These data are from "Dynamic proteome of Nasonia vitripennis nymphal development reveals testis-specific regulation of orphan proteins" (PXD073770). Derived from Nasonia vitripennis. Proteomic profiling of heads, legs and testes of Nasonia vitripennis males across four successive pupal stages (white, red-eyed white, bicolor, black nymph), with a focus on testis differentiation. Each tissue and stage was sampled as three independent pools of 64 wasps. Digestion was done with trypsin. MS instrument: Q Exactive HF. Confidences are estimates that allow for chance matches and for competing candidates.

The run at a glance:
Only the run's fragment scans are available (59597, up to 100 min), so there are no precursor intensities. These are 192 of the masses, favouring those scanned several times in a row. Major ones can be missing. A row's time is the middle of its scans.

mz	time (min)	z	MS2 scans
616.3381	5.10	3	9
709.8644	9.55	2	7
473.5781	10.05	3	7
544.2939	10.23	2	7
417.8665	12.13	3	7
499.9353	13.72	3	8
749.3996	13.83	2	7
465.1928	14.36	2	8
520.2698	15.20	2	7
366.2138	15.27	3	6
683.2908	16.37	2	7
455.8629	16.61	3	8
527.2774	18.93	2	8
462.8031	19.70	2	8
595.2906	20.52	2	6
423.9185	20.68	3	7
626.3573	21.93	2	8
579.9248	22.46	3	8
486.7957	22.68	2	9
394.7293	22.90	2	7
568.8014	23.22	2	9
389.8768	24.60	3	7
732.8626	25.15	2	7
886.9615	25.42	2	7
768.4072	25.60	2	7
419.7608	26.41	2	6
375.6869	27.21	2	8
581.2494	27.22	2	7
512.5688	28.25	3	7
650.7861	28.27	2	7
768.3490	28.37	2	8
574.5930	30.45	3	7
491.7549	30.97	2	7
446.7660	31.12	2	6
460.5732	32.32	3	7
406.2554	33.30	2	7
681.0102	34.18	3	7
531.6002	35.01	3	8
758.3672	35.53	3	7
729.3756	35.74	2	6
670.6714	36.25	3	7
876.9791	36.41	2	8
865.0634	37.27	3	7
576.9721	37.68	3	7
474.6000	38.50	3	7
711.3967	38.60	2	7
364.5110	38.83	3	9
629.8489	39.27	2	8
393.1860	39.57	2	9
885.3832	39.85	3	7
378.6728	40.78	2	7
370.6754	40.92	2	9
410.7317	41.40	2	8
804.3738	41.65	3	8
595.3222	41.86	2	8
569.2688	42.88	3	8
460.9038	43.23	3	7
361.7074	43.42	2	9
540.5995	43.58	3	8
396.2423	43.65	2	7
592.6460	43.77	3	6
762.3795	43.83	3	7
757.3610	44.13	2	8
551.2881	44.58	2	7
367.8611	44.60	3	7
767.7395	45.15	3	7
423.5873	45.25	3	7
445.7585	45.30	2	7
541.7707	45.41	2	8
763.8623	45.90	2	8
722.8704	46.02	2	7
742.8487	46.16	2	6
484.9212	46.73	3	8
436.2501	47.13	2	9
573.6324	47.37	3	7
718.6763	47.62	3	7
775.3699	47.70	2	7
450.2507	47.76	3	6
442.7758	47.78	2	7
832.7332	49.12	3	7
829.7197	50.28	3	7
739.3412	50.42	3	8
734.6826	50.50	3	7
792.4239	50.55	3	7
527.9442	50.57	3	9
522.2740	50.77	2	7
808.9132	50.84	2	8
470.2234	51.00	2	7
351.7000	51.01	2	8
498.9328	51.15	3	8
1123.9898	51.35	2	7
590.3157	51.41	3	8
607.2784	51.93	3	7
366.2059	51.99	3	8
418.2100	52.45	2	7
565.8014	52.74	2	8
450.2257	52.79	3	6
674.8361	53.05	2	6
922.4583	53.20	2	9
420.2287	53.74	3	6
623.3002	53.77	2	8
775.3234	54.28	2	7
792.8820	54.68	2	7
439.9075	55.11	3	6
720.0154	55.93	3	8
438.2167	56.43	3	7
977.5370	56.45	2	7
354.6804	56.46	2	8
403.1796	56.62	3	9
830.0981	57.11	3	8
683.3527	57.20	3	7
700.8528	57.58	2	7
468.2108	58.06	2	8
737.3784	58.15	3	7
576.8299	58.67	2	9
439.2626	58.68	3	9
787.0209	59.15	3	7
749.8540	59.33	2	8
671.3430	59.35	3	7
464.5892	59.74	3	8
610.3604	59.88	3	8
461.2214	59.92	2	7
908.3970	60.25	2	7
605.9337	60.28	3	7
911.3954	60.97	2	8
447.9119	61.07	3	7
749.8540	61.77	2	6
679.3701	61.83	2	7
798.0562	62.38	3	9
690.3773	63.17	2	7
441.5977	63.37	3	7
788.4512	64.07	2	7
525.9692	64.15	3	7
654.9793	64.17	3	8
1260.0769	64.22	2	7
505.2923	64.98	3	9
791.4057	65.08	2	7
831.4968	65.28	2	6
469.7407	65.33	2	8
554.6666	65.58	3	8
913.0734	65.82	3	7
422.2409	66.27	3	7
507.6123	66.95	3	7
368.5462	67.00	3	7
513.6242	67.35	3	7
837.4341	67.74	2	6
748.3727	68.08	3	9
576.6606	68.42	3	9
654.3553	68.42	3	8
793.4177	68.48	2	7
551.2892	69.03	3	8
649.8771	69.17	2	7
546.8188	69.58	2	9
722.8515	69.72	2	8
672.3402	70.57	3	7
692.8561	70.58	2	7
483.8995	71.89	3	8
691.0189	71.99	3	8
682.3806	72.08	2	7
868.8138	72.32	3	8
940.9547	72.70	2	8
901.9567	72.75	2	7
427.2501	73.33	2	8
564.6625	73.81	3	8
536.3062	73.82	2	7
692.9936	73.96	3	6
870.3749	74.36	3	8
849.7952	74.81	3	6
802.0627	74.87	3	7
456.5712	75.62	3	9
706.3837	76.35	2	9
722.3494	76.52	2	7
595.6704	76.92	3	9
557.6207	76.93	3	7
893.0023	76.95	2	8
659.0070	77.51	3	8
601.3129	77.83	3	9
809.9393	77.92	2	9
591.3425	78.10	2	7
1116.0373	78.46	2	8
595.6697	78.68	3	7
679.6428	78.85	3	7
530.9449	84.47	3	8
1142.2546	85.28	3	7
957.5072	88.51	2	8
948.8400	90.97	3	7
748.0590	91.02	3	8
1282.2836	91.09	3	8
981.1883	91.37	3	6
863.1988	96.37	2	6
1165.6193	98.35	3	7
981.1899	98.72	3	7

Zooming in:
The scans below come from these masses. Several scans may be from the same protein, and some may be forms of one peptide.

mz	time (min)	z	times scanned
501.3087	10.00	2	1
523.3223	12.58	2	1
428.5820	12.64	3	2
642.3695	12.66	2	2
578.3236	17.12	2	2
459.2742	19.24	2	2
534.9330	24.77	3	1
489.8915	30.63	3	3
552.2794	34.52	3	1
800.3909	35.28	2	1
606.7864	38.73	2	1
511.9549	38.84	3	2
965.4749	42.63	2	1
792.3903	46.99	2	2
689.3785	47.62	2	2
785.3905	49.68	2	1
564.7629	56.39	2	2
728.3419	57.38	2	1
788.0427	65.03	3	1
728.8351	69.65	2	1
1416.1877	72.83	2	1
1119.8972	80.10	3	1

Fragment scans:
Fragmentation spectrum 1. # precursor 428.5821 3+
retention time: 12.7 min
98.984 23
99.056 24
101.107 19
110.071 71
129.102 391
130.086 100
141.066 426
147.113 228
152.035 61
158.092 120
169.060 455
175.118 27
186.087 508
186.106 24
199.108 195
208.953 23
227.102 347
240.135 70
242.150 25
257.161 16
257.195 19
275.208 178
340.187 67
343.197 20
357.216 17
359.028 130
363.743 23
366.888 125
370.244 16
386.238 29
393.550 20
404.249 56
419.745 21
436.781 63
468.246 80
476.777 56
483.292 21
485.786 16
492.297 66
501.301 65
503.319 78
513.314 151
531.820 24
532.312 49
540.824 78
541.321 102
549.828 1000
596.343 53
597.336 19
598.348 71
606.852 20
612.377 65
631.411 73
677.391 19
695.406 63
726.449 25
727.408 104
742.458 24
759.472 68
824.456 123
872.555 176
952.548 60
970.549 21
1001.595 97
What it could be:
#1 ANPELQKVEKK: high, 99%
What each peak is: 101.107: K immonium; 129.102: y1-H2O+; 130.086: y1-NH3+; 147.113: y1+; 158.092: a2+; 169.060: b2-NH3+; 186.087: b2+; 199.108: int(PE-CO); 227.102: int(PE); 242.150: int(LQ); 257.161: int(QK); 257.195: y2-H2O+; 275.208: y2+; 340.187: int(PEL); 366.888: y9+++; 370.244: int(LQK); 386.238: y3-H2O+; 404.249: y3+; 436.781: y7++; 468.246: int(PELQ); 492.297: y8-H2O++; 501.301: y8++; 503.319: y4+; 540.824: y9-H2O++; 541.321: y9-NH3++; 549.828: y9++; 596.343: int(PELQK); 606.852: y10++; 631.411: y5+; 695.406: int(PELQKV); 759.472: y6+; 872.555: y7+; 1001.595: y8+

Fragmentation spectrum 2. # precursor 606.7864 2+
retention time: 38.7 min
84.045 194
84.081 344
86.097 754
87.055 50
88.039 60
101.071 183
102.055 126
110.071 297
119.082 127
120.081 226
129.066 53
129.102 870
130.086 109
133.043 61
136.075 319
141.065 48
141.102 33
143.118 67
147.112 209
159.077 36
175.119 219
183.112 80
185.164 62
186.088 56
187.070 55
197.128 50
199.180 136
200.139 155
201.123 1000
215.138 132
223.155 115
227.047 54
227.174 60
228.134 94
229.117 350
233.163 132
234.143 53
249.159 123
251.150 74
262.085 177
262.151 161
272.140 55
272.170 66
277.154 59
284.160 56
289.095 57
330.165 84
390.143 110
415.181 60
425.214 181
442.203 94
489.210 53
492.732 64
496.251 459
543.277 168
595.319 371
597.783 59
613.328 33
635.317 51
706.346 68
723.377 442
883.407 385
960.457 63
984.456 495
What it could be:
#1 DITC[Carbamidomethyl]QVAYSR: high, 99%
What each peak is: 84.045: Q-NH3 immonium; 86.097: L/I immonium; 88.039: a1+; 101.071: Q immonium; 133.043: C(cam) immonium; 136.075: Y immonium; 175.119: y1+; 197.128: int(IT-H2O); 200.139: int(QV-CO); 201.123: a2+; 215.138: int(IT); 228.134: int(QV); 229.117: b2+; 262.085: int(TC[Carbamidomethyl]); 262.151: y2+; 289.095: int(C[Carbamidomethyl]Q); 330.165: b3+; 390.143: int(TC[Carbamidomethyl]Q); 425.214: y3+; 442.203: y7++; 489.210: int(TC[Carbamidomethyl]QV); 492.732: y8++; 496.251: y4+; 595.319: y5+; 597.783: parent-H2O++; 706.346: y6-NH3+; 723.377: y6+; 883.407: y7+; 984.456: y8+

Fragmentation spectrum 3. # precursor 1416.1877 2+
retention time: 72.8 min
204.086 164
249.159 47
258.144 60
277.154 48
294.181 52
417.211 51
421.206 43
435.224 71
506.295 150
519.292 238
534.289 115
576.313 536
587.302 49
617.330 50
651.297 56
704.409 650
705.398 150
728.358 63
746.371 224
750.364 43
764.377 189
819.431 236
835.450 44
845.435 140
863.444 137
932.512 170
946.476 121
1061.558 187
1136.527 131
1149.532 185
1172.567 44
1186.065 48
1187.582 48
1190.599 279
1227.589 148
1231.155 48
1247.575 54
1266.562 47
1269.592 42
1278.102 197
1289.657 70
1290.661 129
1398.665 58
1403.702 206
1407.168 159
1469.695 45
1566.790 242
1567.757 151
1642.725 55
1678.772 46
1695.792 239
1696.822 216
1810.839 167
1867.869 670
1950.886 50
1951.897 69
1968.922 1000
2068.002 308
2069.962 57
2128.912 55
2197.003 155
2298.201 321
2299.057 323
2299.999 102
What it could be:
#1 LYTGVTEVTGDEYNVEELDKGPGAFK: high, 99%
What each peak is: 249.159: a2+; 258.144: int(TGV); 277.154: b2+; 294.181: y2+; 417.211: b4-H2O+; 421.206: int(YTGV); 435.224: b4+; 506.295: a5+; 519.292: y5+; 534.289: b5+; 576.313: y6+; 617.330: b6-H2O+; 704.409: y7+; 746.371: b7-H2O+; 764.377: b7+; 819.431: y8+; 835.450: a8+; 845.435: b8-H2O+; 863.444: b8+; 932.512: y9+; 946.476: b9-H2O+; 1061.558: y10+; 1136.527: b11+; 1149.532: y21++; 1172.567: y11-H2O+; 1190.599: y11+; 1227.589: y23++; 1247.575: b12-H2O+; 1269.592: b24++; 1278.102: y24++; 1289.657: y12+; 1403.702: y13+; 1407.168: parent-H2O++; 1566.790: y14+; 1678.772: y15-NH3+; 1695.792: y15+; 1810.839: y16+; 1867.869: y17+; 1950.886: y18-H2O+; 1951.897: y18-NH3+; 1968.922: y18+; 2068.002: y19+; 2197.003: y20+

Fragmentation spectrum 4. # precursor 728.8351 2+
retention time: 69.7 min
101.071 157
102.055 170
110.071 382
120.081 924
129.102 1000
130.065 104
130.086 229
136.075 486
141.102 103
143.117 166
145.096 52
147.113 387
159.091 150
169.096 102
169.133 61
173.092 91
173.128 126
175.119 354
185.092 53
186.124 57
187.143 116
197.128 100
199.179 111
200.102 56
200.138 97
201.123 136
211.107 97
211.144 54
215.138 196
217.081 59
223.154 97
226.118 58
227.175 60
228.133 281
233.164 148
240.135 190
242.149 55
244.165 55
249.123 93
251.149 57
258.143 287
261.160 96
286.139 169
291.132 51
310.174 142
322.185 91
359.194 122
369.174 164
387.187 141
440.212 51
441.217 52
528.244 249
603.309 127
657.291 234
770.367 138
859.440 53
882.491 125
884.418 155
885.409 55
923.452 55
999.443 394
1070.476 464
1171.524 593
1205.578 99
What it could be:
#1 N[Deamidated]GITADNIESMYK: high, 98%
What each peak is: 102.055: E immonium; 129.102: y1-H2O+; 130.086: y1-NH3+; 136.075: Y immonium; 147.113: y1+; 258.143: a3+; 286.139: b3+; 310.174: y2+; 359.194: a4+; 369.174: b4-H2O+; 387.187: b4+; 440.212: b5-H2O+; 441.217: y3+; 528.244: y4+; 657.291: y5+; 770.367: y6+; 884.418: y7+; 999.443: y8+; 1070.476: y9+; 1171.524: y10+

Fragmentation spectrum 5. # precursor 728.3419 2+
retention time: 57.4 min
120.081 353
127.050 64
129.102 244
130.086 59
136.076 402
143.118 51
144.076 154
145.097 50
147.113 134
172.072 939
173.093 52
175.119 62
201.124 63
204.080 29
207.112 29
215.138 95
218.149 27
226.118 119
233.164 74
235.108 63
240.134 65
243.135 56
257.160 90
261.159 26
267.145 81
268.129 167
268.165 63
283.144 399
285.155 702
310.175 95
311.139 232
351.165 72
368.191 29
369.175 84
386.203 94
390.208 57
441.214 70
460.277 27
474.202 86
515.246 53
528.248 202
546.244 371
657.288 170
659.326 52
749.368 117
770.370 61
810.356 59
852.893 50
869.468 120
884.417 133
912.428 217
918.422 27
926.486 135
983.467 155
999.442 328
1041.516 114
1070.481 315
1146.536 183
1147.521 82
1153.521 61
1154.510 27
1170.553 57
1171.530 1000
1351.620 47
Against scan 4, this peptide measures about 0.99 Da lighter. Shared peaks include scan 4's y3+, y4+, y5+, y6+, y7+, y8+, y9+ and y10+. Moved by the same mass: that scan's b3+ to 285.155, b4+ to 386.203.
What it could be:
#1 NGITADNIESMYK: high, 99%
What each peak is: 129.102: y1-H2O+; 130.086: y1-NH3+; 136.076: Y immonium; 144.076: a2+; 145.097: int(TA-CO); 147.113: y1+; 172.072: b2+; 173.093: int(TA); 215.138: int(IT); 243.135: int(IE); 257.160: a3+; 267.145: b3-H2O+; 268.129: b3-NH3+; 285.155: b3+; 310.175: y2+; 368.191: b4-H2O+; 369.175: b4-NH3+; 386.203: b4+; 441.214: y3+; 528.248: y4+; 657.288: y5+; 770.370: y6+; 884.417: y7+; 999.442: y8+; 1070.481: y9+; 1153.521: y10-H2O+; 1154.510: y10-NH3+; 1171.530: y10+

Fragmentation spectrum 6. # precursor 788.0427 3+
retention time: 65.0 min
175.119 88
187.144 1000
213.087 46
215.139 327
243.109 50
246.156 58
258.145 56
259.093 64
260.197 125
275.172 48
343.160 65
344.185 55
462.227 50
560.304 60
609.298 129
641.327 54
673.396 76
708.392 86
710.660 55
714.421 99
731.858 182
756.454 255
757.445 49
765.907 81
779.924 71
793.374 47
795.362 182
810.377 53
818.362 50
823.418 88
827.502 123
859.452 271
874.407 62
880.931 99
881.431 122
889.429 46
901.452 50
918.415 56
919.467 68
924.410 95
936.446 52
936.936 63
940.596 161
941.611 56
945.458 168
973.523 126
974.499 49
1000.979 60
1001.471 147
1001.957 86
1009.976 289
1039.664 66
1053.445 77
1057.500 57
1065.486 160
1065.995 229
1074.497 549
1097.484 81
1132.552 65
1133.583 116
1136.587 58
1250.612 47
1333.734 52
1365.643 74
What it could be:
#1 TLEEEDDDAFKRQFSQYIK: fairly high, 90%
What each peak is: 187.144: a2+; 215.139: b2+; 259.093: int(EE); 260.197: y2+; 344.185: b3+; 708.392: y11++; 765.907: y12++; 823.418: y13++; 880.931: y14++; 881.431: y14++ isotope; 936.446: y15-H2O++; 936.936: y15-NH3++; 945.458: y15++; 1000.979: y16-H2O++; 1001.471: y16-NH3++; 1009.976: y16++; 1065.486: y17-H2O++; 1065.995: y17-H2O++ isotope; 1074.497: y17++

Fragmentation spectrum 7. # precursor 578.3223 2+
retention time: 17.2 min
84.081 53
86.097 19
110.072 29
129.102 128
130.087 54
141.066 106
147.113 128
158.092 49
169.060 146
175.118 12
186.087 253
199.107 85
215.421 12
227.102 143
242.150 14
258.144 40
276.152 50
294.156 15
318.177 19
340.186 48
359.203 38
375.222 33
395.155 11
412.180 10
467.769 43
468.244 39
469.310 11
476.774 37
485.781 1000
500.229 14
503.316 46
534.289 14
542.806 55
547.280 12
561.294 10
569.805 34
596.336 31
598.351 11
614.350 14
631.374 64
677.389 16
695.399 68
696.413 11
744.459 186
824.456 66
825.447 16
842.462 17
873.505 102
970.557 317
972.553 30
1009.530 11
Against scan 1, the neutral mass is about 128.09 Da lighter. Shared peaks include that scan's b2+ and y1+. Moved by the same mass: that scan's y3+ to 276.152 (y2+ here), y4+ to 375.222 (y3+ here), y5+ to 503.316 (y4+ here), y6+ to 631.374 (y5+ here), y7+ to 744.459 (y6+ here).
What it could be:
#1 ANPELQKVEK: high, 99%
What each peak is: 84.081: K-NH3 immonium; 86.097: L/I immonium; 129.102: y1-H2O+; 130.087: y1-NH3+; 147.113: y1+; 158.092: a2+; 169.060: b2-NH3+; 186.087: b2+; 199.107: int(PE-CO); 227.102: int(PE); 242.150: int(LQ); 258.144: y2-H2O+; 276.152: y2+; 340.186: int(PEL); 375.222: y3+; 395.155: b4-NH3+; 412.180: b4+; 468.244: int(PELQ); 469.310: int(LQKV); 476.774: y8-H2O++; 485.781: y8++; 503.316: y4+; 534.289: y9-NH3++; 542.806: y9++; 569.805: parent-NH3++; 596.336: int(PELQK); 614.350: y5-NH3+; 631.374: y5+; 744.459: y6+; 873.505: y7+; 970.557: y8+; 1009.530: b9+

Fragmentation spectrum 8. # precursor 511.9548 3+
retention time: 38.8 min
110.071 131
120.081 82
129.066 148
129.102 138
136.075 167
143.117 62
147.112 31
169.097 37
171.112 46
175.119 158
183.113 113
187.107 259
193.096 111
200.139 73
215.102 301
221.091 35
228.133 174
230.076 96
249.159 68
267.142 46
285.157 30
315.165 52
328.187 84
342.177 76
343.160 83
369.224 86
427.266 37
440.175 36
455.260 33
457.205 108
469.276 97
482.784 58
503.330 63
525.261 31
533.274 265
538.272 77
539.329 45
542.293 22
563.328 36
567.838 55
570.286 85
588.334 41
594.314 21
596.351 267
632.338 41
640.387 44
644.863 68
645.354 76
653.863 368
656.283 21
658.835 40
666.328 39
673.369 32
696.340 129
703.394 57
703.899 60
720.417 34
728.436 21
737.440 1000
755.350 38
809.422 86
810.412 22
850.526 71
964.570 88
What it could be:
#1 GAVDGGLNIPHSLKR: high, 99%
What each peak is: 110.071: H immonium; 129.066: b2+; 143.117: int(AV-CO); 171.112: int(AV); 175.119: y1+; 200.139: a3+; 228.133: b3+; 230.076: int(DGG); 285.157: int(GLN); 315.165: a4+; 342.177: int(GGLN); 343.160: b4+; 369.224: y6++; 457.205: b6+; 482.784: y8++; 503.330: y4+; 539.329: y9++; 542.293: a7+; 563.328: int(PHSLK); 567.838: y10++; 570.286: b7+; 596.351: y11++; 640.387: y5+; 644.863: y12-H2O++; 645.354: y12-NH3++; 653.863: y12++; 703.394: y13++; 703.899: y13++ isotope; 720.417: y6-NH3+; 737.440: y6+; 850.526: y7+; 964.570: y8+
Probable second peptide in the scan: DVLYPAM[Oxidation]AK/2 at m/z 512.26, with 147.112: y1+; 215.102: b2+; 328.187: b3+; 533.274: y5+; 696.340: y6+; 809.422: y7+

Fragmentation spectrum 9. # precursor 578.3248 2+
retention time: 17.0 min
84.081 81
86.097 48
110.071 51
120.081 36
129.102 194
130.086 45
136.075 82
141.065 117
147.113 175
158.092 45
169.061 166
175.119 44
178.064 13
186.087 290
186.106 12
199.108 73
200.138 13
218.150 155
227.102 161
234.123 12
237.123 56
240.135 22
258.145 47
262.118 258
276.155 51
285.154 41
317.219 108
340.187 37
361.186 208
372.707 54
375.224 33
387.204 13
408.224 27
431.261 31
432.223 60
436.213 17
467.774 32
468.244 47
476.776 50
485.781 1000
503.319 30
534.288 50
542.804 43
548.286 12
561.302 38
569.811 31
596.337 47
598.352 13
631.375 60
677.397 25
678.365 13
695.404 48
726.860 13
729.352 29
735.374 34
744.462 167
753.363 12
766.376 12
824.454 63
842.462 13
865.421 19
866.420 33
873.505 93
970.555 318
The same precursor as scan 7 and at about the same time. The peaks in common include that scan's y3+, y4+, y5+, y6+, y7+, y8+, y8++ and y9++.
What it could be:
#1 ANPELQKVEK: high, 99%
What each peak is: 84.081: K-NH3 immonium; 86.097: L/I immonium; 129.102: y1-H2O+; 130.086: y1-NH3+; 147.113: y1+; 158.092: a2+; 169.061: b2-NH3+; 186.087: b2+; 199.108: int(PE-CO); 227.102: int(PE); 258.145: y2-H2O+; 276.155: y2+; 340.187: int(PEL); 375.224: y3+; 468.244: int(PELQ); 476.776: y8-H2O++; 485.781: y8++; 503.319: y4+; 534.288: y9-NH3++; 542.804: y9++; 569.811: parent-NH3++; 596.337: int(PELQK); 631.375: y5+; 695.404: int(PELQKV); 744.462: y6+; 873.505: y7+; 970.555: y8+

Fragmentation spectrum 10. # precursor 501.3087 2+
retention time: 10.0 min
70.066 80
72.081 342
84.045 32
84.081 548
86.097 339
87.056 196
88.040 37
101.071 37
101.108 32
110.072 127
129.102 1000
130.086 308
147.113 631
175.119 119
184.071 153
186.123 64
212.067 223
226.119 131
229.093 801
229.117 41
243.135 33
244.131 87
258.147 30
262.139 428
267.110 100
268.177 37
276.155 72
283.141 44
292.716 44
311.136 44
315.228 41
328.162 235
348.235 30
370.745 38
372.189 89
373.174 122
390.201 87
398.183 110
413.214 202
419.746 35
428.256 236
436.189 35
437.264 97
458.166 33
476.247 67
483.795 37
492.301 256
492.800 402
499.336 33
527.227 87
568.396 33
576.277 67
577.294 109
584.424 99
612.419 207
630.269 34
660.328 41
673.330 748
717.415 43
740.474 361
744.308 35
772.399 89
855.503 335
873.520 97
What it could be:
#1 KRLTIQDK: high, 99%
What each peak is: 84.045: Q-NH3 immonium; 84.081: K-NH3 immonium; 86.097: L/I immonium; 88.040: D immonium; 101.071: Q immonium; 101.108: a1+; 129.102: y1-H2O+; 130.086: y1-NH3+; 147.113: y1+; 244.131: y2-H2O+; 262.139: y2+; 268.177: b2-NH3+; 370.745: b6++; 372.189: y3-H2O+; 373.174: y3-NH3+; 390.201: y3+; 419.746: b7-NH3++; 428.256: b7++; 437.264: y7++; 492.301: parent-H2O++; 492.800: parent-NH3++; 499.336: b4+; 584.424: a5+; 612.419: b5+; 717.415: y6+; 740.474: b6+; 855.503: b7+; 873.520: y7+

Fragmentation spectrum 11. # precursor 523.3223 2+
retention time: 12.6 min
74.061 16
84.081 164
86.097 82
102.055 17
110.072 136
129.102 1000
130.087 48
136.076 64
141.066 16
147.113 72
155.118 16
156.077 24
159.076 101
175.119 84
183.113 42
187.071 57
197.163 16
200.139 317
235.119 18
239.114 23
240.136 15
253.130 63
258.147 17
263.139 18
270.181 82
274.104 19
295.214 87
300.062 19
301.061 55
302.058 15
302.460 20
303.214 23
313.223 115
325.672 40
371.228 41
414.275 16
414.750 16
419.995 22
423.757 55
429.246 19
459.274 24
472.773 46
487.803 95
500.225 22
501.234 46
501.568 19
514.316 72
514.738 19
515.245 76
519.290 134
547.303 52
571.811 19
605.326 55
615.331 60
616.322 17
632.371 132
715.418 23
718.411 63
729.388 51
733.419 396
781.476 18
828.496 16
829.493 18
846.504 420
What it could be:
#1 AKLTLSERK: high, 99%
What each peak is: 74.061: T immonium; 84.081: K-NH3 immonium; 86.097: L/I immonium; 102.055: E immonium; 129.102: y1-H2O+; 130.087: y1-NH3+; 147.113: y1+; 183.113: b2-NH3+; 200.139: b2+; 295.214: b3-H2O+; 303.214: y2+; 313.223: b3+; 414.275: b4+; 414.750: y7-H2O++; 423.757: y7++; 487.803: y8++; 514.316: parent-H2O++; 519.290: y4+; 632.371: y5+; 733.419: y6+; 828.496: y7-H2O+; 846.504: y7+

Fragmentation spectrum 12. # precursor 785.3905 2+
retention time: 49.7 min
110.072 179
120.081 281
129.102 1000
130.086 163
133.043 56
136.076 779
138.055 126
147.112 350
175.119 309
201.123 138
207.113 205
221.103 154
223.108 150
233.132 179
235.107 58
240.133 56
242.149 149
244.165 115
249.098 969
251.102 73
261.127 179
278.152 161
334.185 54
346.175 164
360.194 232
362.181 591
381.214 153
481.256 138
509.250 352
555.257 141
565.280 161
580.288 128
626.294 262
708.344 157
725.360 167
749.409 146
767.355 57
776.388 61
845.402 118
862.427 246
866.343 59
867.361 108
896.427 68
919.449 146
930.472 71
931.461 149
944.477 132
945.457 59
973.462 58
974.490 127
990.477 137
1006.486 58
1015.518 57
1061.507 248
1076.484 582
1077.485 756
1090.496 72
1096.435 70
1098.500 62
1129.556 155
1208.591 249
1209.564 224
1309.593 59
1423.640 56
What it could be:
#1 [Gln->pyro-Glu]-QHIFAQHVANYMK: fairly high, 90%
What each peak is: 110.072: H immonium; 120.081: F immonium; 129.102: y1-H2O+; 130.086: y1-NH3+; 136.076: Y immonium; 147.112: y1+; 221.103: a2+; 249.098: b2+; 261.127: y2-NH3+; 278.152: y2+; 334.185: a3+; 362.181: b3+; 481.256: a4+; 509.250: b4+; 555.257: y4+; 565.280: b10++; 580.288: b5+; 626.294: y5+; 708.344: b6+; 725.360: y6+; 776.388: parent-H2O++; 845.402: b7+; 862.427: y7+; 944.477: b8+; 973.462: y8-NH3+; 990.477: y8+; 1015.518: b9+; 1061.507: y9+; 1129.556: b10+; 1208.591: y10+; 1423.640: b12+

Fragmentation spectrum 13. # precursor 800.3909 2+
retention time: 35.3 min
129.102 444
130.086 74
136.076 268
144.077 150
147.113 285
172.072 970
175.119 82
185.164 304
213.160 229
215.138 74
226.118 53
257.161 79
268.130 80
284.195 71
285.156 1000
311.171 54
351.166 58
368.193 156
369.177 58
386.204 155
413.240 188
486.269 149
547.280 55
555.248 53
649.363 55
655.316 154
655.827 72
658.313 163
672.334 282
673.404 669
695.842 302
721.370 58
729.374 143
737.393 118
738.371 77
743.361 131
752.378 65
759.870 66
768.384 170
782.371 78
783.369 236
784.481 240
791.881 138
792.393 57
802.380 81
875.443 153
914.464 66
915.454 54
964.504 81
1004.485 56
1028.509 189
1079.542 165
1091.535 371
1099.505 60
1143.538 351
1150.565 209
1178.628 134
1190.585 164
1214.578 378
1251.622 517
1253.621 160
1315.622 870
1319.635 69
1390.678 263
Compared with scan 5, this peptide measures about 144.10 Da heavier. The peaks in common include scan 5's b2+, b3+, b4+ and y1+. Moved by the same mass: scan 5's y4+ to 672.334 (y5+ here), y6+ to 914.464 (y7+ here), y7+ to 1028.509 (y8+ here), y8+ to 1143.538 (y9+ here), y9+ to 1214.578 (y10+ here).
What it could be:
#1 NGITADNIESM[Oxidation]YKK: high, 99%
What each peak is: 129.102: y1-H2O+; 130.086: y1-NH3+; 136.076: Y immonium; 144.077: a2+; 147.113: y1+; 172.072: b2+; 215.138: int(IT); 257.161: a3+; 268.130: b3-NH3+; 285.156: b3+; 368.193: b4-H2O+; 369.177: b4-NH3+; 386.204: b4+; 655.316: y5-NH3+; 658.313: y11++; 672.334: y5+; 743.361: y13++; 768.384: parent-CH4SO++; 782.371: b8-NH3+; 783.369: y6-H2O+; 791.881: parent-NH3++; 914.464: y7+; 964.504: y8-CH4SO+; 1028.509: y8+; 1079.542: y9-CH4SO+; 1143.538: y9+; 1214.578: y10+; 1251.622: y11-CH4SO+; 1315.622: y11+

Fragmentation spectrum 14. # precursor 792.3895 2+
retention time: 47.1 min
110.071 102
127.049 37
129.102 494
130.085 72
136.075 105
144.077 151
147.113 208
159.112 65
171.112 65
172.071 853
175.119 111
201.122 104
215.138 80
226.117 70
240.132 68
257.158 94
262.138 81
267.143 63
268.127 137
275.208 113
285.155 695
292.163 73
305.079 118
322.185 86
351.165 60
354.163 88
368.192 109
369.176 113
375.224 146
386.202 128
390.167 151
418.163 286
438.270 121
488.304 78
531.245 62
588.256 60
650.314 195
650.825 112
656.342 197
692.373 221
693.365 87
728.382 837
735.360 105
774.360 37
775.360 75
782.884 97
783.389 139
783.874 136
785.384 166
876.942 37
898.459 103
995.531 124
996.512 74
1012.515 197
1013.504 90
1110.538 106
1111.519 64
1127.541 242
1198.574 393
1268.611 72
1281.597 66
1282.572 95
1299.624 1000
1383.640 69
Against scan 13, the neutral mass is about 16.00 Da lighter. The peaks in common include that scan's b2+, b3+, b4+ and y1+. Moved by the same mass: scan 13's y5+ to 656.342, y8+ to 1012.515, y9+ to 1127.541, y10+ to 1198.574, y11+ to 1299.624.
What it could be:
#1 NGITADNIESMYKK: high, 99%
What each peak is: 129.102: y1-H2O+; 130.085: y1-NH3+; 136.075: Y immonium; 144.077: a2+; 147.113: y1+; 171.112: int(GI); 172.071: b2+; 215.138: int(IT); 257.158: a3+; 267.143: b3-H2O+; 268.127: b3-NH3+; 275.208: y2+; 285.155: b3+; 292.163: int(YK); 368.192: b4-H2O+; 369.176: b4-NH3+; 386.202: b4+; 438.270: y3+; 650.314: y11++; 656.342: y5+; 735.360: y13++; 783.389: parent-H2O++; 783.874: parent-NH3++; 785.384: y6+; 1012.515: y8+; 1127.541: y9+; 1198.574: y10+; 1299.624: y11+

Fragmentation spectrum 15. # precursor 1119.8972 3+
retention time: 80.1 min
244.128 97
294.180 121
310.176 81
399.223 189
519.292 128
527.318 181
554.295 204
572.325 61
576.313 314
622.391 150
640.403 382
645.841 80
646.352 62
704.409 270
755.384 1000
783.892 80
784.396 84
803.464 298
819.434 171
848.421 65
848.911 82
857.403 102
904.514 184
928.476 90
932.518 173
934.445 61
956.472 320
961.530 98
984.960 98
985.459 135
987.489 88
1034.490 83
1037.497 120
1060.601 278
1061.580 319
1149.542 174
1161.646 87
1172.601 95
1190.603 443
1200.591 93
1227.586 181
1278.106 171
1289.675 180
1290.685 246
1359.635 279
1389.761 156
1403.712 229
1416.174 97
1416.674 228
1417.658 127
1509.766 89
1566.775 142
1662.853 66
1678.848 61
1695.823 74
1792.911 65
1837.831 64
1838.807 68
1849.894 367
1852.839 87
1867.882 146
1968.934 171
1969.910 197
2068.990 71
Relative to scan 3, this peptide measures about 526.31 Da heavier. The peaks in common include that scan's y13+, y14+, y15+, y17+, y18+, y21++, y23++ and y24++. Moved by the same mass: that scan's b2+ to 803.464 (b7+ here), b4+ to 961.530 (b9+ here), b5+ to 1060.601 (b10+ here), b7+ to 1290.685 (b12+ here), b8+ to 1389.761 (b13+ here).
What it could be:
#1 LGLDKLYTGVTEVTGDEYNVEELDKGPGAFK: high, 99%
What each peak is: 244.128: int(DK); 294.180: y2+; 399.223: b4+; 519.292: y5+; 527.318: b5+; 572.325: b11-H2O++; 576.313: y6+; 622.391: b6-H2O+; 640.403: b6+; 645.841: b12++; 704.409: y7+; 783.892: y14++; 784.396: y14++ isotope; 803.464: b7+; 819.434: y8+; 848.421: y15++; 904.514: b8+; 932.518: y9+; 934.445: y17++; 961.530: b9+; 984.960: y18++; 985.459: y18++ isotope; 1034.490: y19++; 1060.601: b10+; 1149.542: y21++; 1161.646: b11+; 1172.601: y11-H2O+; 1190.603: y11+; 1227.586: y23++; 1278.106: y24++; 1289.675: y12+; 1290.685: b12+; 1359.635: y25++; 1389.761: b13+; 1403.712: y13+; 1416.174: y26++; 1416.674: y26++ isotope; 1566.775: y14+; 1662.853: b16+; 1695.823: y15+; 1867.882: y17+; 1968.934: y18+; 2068.990: b19+

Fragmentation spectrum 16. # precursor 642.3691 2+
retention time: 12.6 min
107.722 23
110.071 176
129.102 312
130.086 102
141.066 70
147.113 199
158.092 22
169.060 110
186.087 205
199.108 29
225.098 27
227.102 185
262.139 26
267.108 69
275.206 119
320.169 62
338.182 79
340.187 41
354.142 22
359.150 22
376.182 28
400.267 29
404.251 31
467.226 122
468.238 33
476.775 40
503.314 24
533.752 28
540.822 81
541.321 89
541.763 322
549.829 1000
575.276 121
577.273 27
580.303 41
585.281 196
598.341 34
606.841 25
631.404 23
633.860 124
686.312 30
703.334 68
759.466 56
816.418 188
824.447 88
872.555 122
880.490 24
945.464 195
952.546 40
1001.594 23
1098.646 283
Same neutral mass as scan 1, in a different charge state and at about the same time. Recurring here: scan 1's y3+, y4+, y5+, y6+, y7+, y8+, y9++ and y10++.
What it could be:
#1 ANPELQKVEKK: high, 99%
What each peak is: 129.102: y1-H2O+; 130.086: y1-NH3+; 147.113: y1+; 158.092: a2+; 169.060: b2-NH3+; 186.087: b2+; 199.108: int(PE-CO); 227.102: int(PE); 275.206: y2+; 340.187: int(PEL); 404.251: y3+; 503.314: y4+; 540.822: y9-H2O++; 541.321: y9-NH3++; 549.829: y9++; 598.341: y10-NH3++; 606.841: y10++; 631.404: y5+; 633.860: parent-NH3++; 759.466: y6+; 872.555: y7+; 880.490: b8+; 1001.594: y8+; 1098.646: y9+
Probable second peptide in the scan: ISHELQAQNDK/2 at m/z 641.82, with 262.139: y2+; 338.182: b3+; 376.182: y3+; 467.226: b4+; 575.276: y5+; 580.303: b5+; 703.334: y6+; 816.418: y7+; 945.464: y8+

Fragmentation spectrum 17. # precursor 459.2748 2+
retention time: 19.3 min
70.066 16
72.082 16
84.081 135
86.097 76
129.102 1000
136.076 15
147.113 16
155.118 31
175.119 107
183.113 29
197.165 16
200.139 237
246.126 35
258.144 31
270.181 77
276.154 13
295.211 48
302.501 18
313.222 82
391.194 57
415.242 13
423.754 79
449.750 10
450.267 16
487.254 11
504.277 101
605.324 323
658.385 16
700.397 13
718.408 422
Against scan 11, the neutral mass is about 128.10 Da lighter. Shared peaks include that scan's b2+ and b3+. Moved by the same mass: that scan's y2+ to 175.119 (y1+ here), y4+ to 391.194 (y3+ here), y5+ to 504.277 (y4+ here), y6+ to 605.324 (y5+ here), y7+ to 718.408 (y6+ here).
What it could be:
#1 AKLTLSER: high, 99%
What each peak is: 84.081: K-NH3 immonium; 86.097: L/I immonium; 175.119: y1+; 183.113: b2-NH3+; 200.139: b2+; 295.211: b3-H2O+; 313.222: b3+; 391.194: y3+; 415.242: y7-NH3++; 423.754: y7++; 450.267: parent-H2O++; 487.254: y4-NH3+; 504.277: y4+; 605.324: y5+; 700.397: y6-H2O+; 718.408: y6+

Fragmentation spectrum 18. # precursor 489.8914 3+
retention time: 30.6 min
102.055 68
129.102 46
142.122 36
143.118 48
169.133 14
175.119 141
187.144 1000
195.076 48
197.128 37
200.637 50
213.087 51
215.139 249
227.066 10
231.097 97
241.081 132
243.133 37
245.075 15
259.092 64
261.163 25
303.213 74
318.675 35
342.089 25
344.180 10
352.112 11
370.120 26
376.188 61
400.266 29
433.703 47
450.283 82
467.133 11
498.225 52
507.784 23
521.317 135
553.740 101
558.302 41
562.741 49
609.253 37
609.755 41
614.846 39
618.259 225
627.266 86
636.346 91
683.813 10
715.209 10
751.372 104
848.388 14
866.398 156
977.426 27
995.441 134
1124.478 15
Relative to scan 6, the neutral mass is about 894.45 Da lighter. Recurring here: scan 6's b2+ and b3+. Shifted by that mass, divided by the ion's charge: that scan's y11++ to 261.163 (y4++ here), y12++ to 318.675 (y5++ here), y13++ to 376.188 (y6++ here), y14++ to 433.703 (y7++ here), y15++ to 498.225 (y8++ here).
What it could be:
#1 TLEEEDDDAFKR: high, 99%
What each peak is: 102.055: E immonium; 175.119: y1+; 187.144: a2+; 197.128: b2-H2O+; 215.139: b2+; 227.066: int(ED-H2O); 231.097: int(EE-CO); 241.081: int(EE-H2O); 243.133: int(LE); 245.075: int(ED); 259.092: int(EE); 261.163: y4++; 303.213: y2+; 318.675: y5++; 344.180: b3+; 376.188: y6++; 433.703: y7++; 450.283: y3+; 498.225: y8++; 521.317: y4+; 553.740: y9-H2O++; 562.741: y9++; 618.259: y10-H2O++; 627.266: y10++; 636.346: y5+; 683.813: y11++; 751.372: y6+; 848.388: y7-H2O+; 866.398: y7+; 977.426: y8-H2O+; 995.441: y8+; 1124.478: y9+

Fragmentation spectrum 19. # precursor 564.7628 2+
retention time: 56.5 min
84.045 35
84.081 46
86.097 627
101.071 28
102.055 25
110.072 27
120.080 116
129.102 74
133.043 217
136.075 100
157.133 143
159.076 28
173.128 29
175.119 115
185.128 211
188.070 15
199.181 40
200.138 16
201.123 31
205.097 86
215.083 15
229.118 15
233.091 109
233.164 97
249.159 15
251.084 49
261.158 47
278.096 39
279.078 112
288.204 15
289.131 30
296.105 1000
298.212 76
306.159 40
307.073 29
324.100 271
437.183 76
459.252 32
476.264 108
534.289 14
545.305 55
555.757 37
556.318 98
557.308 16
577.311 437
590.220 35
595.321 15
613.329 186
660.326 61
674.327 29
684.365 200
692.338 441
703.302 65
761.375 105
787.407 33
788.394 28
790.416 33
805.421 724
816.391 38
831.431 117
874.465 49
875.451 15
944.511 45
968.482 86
What it could be:
#1 C[Carbamidomethyl]YLDTGLMR: high, 99%
What each peak is: 86.097: L/I immonium; 133.043: a1+; 136.075: Y immonium; 159.076: int(TG); 175.119: y1+; 201.123: int(LD-CO); 229.118: int(LD); 289.131: y2-NH3+; 296.105: a2+; 306.159: y2+; 324.100: b2+; 437.183: b3+; 476.264: y4+; 555.757: parent-H2O++; 577.311: y5+; 674.327: y6-H2O+; 692.338: y6+; 787.407: y7-H2O+; 788.394: y7-NH3+; 805.421: y7+; 968.482: y8+
Probable second peptide in the scan: AILFAGPPGTGK/2 at m/z 564.83, with 185.128: b2+; 298.212: b3+; 459.252: y5+; 613.329: y7+; 684.365: y8+; 831.431: y9+; 944.511: y10+

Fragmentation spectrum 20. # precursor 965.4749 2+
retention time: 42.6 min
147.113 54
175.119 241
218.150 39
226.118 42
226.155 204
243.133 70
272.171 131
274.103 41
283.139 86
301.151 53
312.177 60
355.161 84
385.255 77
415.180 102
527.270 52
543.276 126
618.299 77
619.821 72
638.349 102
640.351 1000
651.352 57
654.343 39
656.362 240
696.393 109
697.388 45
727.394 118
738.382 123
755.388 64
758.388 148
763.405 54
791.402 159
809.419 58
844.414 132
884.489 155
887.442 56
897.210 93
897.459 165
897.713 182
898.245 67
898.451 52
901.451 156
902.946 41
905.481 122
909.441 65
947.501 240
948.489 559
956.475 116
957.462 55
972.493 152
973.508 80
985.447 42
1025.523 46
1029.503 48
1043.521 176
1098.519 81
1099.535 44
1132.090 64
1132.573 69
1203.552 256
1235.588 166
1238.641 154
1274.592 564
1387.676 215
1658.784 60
What it could be:
#1 IEGDKIAC[Carbamidomethyl]AAYSHELPR: high, 99%
What each peak is: 175.119: y1+; 243.133: b2+; 272.171: y2+; 301.151: int(GDK); 385.255: y3+; 415.180: b4+; 543.276: b5+; 638.349: b6-H2O+; 651.352: y5+; 656.362: b6+; 727.394: b7+; 738.382: y6+; 758.388: y13++; 844.414: y15++; 901.451: y7+; 956.475: parent-H2O++; 972.493: y8+; 1025.523: y9-H2O+; 1029.503: b10+; 1043.521: y9+; 1203.552: y10+; 1274.592: y11+; 1387.676: y12+; 1658.784: b15+

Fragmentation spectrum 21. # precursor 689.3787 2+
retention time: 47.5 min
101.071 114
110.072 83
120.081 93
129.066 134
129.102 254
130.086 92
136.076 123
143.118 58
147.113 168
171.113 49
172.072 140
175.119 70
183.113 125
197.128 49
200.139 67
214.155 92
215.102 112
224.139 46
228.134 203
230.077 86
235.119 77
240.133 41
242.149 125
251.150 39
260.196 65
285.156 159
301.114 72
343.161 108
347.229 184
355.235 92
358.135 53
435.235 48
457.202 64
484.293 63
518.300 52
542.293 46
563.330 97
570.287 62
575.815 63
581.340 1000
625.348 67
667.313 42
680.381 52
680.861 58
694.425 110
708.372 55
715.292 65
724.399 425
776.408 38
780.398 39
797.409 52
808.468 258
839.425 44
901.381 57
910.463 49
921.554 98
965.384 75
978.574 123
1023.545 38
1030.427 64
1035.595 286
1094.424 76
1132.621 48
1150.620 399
Against scan 8, this peptide measures about 156.10 Da lighter. Shared peaks include scan 8's b2+, b3+, b4+, b6+ and b7+. Shifted by that mass: that scan's y4+ to 347.229 (y3+ here), y5+ to 484.293 (y4+ here), y6+ to 581.340 (y5+ here), y7+ to 694.425 (y6+ here), y8+ to 808.468 (y7+ here).
What it could be:
#1 GAVDGGLNIPHSLK: high, 99%
What each peak is: 101.071: a2+; 110.072: H immonium; 129.066: b2+; 129.102: y1-H2O+; 130.086: y1-NH3+; 143.118: int(AV-CO); 147.113: y1+; 171.113: int(AV); 200.139: a3+; 215.102: int(VD); 228.134: b3+; 230.077: int(DGG); 235.119: int(PH); 260.196: y2+; 343.161: b4+; 347.229: y3+; 435.235: int(IPHS); 457.202: b6+; 484.293: y4+; 518.300: y10++; 542.293: a7+; 563.330: y5-H2O+; 570.287: b7+; 575.815: y11++; 581.340: y5+; 625.348: y12++; 680.861: parent-NH3++; 694.425: y6+; 797.409: b9+; 808.468: y7+; 921.554: y8+; 978.574: y9+; 1035.595: y10+; 1150.620: y11+
Probable second peptide in the scan: NGLESYC[Carbamidomethyl]FNM[Oxidation]K/2 at m/z 689.79, with 172.072: b2+; 285.156: b3+; 715.292: y5+; 965.384: y7+; 1094.424: y8+

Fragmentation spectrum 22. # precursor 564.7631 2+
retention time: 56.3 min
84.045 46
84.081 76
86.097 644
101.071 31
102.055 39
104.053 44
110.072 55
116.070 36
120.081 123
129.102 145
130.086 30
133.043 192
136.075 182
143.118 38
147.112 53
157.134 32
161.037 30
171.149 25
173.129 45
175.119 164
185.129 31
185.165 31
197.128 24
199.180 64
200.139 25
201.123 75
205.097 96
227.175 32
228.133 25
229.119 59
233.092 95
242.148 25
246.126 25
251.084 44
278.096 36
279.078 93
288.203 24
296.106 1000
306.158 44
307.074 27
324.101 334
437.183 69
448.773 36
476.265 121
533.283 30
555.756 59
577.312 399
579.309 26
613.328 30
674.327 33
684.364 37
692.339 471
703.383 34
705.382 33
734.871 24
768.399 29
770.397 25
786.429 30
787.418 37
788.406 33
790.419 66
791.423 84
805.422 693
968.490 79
Same precursor as scan 19 and at about the same time. The peaks in common include scan 19's b3+, y1+, y2+, y4+, y5+, y6+, y7+ and y8+.
What it could be:
#1 C[Carbamidomethyl]YLDTGLMR: high, 99%
What each peak is: 86.097: L/I immonium; 104.053: M immonium; 133.043: a1+; 136.075: Y immonium; 175.119: y1+; 201.123: int(LD-CO); 229.119: int(LD); 296.106: a2+; 306.158: y2+; 324.101: b2+; 437.183: b3+; 476.265: y4+; 555.756: parent-H2O++; 577.312: y5+; 674.327: y6-H2O+; 692.339: y6+; 787.418: y7-H2O+; 805.422: y7+; 968.490: y8+

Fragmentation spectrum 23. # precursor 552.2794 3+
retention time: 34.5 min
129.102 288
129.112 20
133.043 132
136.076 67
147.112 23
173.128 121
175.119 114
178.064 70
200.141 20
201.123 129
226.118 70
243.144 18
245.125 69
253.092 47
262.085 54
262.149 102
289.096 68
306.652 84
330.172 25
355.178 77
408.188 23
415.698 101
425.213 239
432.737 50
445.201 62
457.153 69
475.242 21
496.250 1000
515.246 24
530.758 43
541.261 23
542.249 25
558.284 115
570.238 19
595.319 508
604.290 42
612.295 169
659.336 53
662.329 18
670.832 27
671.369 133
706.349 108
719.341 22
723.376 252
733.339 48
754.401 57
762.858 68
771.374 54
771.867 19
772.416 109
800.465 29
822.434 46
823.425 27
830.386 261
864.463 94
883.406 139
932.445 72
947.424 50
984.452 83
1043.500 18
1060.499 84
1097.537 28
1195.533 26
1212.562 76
Against scan 2, this peptide measures about 442.26 Da heavier. Shared peaks include that scan's y1+, y2+, y3+, y4+, y5+, y6+, y7+ and y8+. Moved by the same mass: that scan's b2+ to 671.369 (b6+ here), b3+ to 772.416 (b7+ here).
What it could be:
#1 LSNKDITC[Carbamidomethyl]QVAYSR: high, 99%
What each peak is: 129.112: R immonium; 133.043: C(cam) immonium; 136.076: Y immonium; 173.128: a2+; 175.119: y1+; 201.123: b2+; 243.144: int(NK); 245.125: y2-NH3+; 262.085: int(TC[Carbamidomethyl]); 262.149: y2+; 289.096: int(C[Carbamidomethyl]Q); 408.188: y3-NH3+; 425.213: y3+; 445.201: int(SNKD); 496.250: y4+; 530.758: b9++; 541.261: b5-NH3+; 558.284: b5+; 595.319: y5+; 670.832: y11++; 671.369: b6+; 706.349: y6-NH3+; 719.341: y12-NH3++; 723.376: y6+; 754.401: b7-H2O+; 762.858: y13-NH3++; 771.374: y13++; 772.416: b7+; 883.406: y7+; 932.445: b8+; 984.452: y8+; 1060.499: b9+; 1097.537: y9+; 1195.533: y10-NH3+; 1212.562: y10+

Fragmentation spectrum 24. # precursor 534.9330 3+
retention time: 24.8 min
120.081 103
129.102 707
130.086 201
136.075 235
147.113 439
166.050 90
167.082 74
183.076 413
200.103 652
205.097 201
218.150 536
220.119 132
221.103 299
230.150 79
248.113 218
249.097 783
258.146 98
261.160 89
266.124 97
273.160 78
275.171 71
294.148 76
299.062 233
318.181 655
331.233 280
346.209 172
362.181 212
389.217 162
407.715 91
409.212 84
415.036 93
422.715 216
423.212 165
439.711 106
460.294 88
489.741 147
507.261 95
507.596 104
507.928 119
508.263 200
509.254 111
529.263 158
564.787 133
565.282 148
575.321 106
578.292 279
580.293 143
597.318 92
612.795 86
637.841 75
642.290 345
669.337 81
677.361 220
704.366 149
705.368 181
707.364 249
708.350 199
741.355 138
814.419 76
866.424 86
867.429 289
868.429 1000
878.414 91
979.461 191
What it could be:
#1 QHIFAQHVANYM[Oxidation]K: high, 99%
What each peak is: 120.081: F immonium; 129.102: y1-H2O+; 130.086: y1-NH3+; 136.075: Y immonium; 147.113: y1+; 230.150: y2-CH4SO+; 248.113: b2-H2O+; 249.097: b2-NH3+; 266.124: b2+; 294.148: y2+; 362.181: b3-NH3+; 407.715: y7-CH4SO++; 422.715: b7-H2O++; 423.212: b7-NH3++; 439.711: y7++; 508.263: b4-H2O+; 509.254: b4-NH3+; 529.263: parent-NH3+++; 564.787: b10-H2O++; 565.282: b10-NH3++; 578.292: y5-CH4SO+; 580.293: b5-NH3+; 597.318: b5+; 612.795: y10++; 642.290: y5+; 669.337: y11++; 677.361: y6-CH4SO+; 707.364: b6-H2O+; 708.350: b6-NH3+; 741.355: y6+; 814.419: y7-CH4SO+; 878.414: y7+

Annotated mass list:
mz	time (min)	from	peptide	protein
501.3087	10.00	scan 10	KRLTIQDK	Large ribosomal subunit protein uL18 (A0A7M7GB40)
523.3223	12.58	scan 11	AKLTLSERK	Large ribosomal subunit protein uL18 (A0A7M7GB40)
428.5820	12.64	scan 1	ANPELQKVEKK	Large ribosomal subunit protein uL18 (A0A7M7GB40)
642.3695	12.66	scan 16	ANPELQKVEKK	Large ribosomal subunit protein uL18 (A0A7M7GB40)
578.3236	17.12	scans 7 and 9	ANPELQKVEK	Large ribosomal subunit protein uL18 (A0A7M7GB40)
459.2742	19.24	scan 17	AKLTLSER	Large ribosomal subunit protein uL18 (A0A7M7GB40)
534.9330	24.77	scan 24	QHIFAQHVANYM[Oxidation]K	Large ribosomal subunit protein uL18 (A0A7M7GB40)
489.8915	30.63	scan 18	TLEEEDDDAFKR	Large ribosomal subunit protein uL18 (A0A7M7GB40)
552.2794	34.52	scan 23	LSNKDITC[Carbamidomethyl]QVAYSR	Large ribosomal subunit protein uL18 (A0A7M7GB40)
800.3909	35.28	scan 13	NGITADNIESM[Oxidation]YKK	Large ribosomal subunit protein uL18 (A0A7M7GB40)
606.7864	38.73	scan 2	DITC[Carbamidomethyl]QVAYSR	Large ribosomal subunit protein uL18 (A0A7M7GB40)
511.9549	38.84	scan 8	GAVDGGLNIPHSLKR	Large ribosomal subunit protein uL18 (A0A7M7GB40)
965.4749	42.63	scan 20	IEGDKIAC[Carbamidomethyl]AAYSHELPR	Large ribosomal subunit protein uL18 (A0A7M7GB40)
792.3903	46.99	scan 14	NGITADNIESMYKK	Large ribosomal subunit protein uL18 (A0A7M7GB40)
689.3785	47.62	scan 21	GAVDGGLNIPHSLK	Large ribosomal subunit protein uL18 (A0A7M7GB40)
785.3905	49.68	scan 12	[Gln->pyro-Glu]-QHIFAQHVANYMK	Large ribosomal subunit protein uL18 (A0A7M7GB40)
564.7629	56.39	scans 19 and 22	C[Carbamidomethyl]YLDTGLMR	Large ribosomal subunit protein uL18 (A0A7M7GB40)
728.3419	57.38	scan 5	NGITADNIESMYK	Large ribosomal subunit protein uL18 (A0A7M7GB40)
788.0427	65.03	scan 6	TLEEEDDDAFKRQFSQYIK	Large ribosomal subunit protein uL18 (A0A7M7GB40)
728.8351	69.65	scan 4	N[Deamidated]GITADNIESMYK	Large ribosomal subunit protein uL18 (A0A7M7GB40)
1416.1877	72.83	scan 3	LYTGVTEVTGDEYNVEELDKGPGAFK	Large ribosomal subunit protein uL18 (A0A7M7GB40)
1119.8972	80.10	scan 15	LGLDKLYTGVTEVTGDEYNVEELDKGPGAFK	Large ribosomal subunit protein uL18 (A0A7M7GB40)

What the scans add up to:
- Scans 1, 2, 3, 4, 5, 6, 7, 8, 9, 10, 11, 12, 13, 14, 15, 16, 17, 18, 19, 20, 21, 22, 23 and 24: 18 peptides of Large ribosomal subunit protein uL18 (A0A7M7GB40). These scans cover residues 34-41, 55-85, 113-152, 165-179, 197-242, 249-259 and 270-278 of its 297 residues.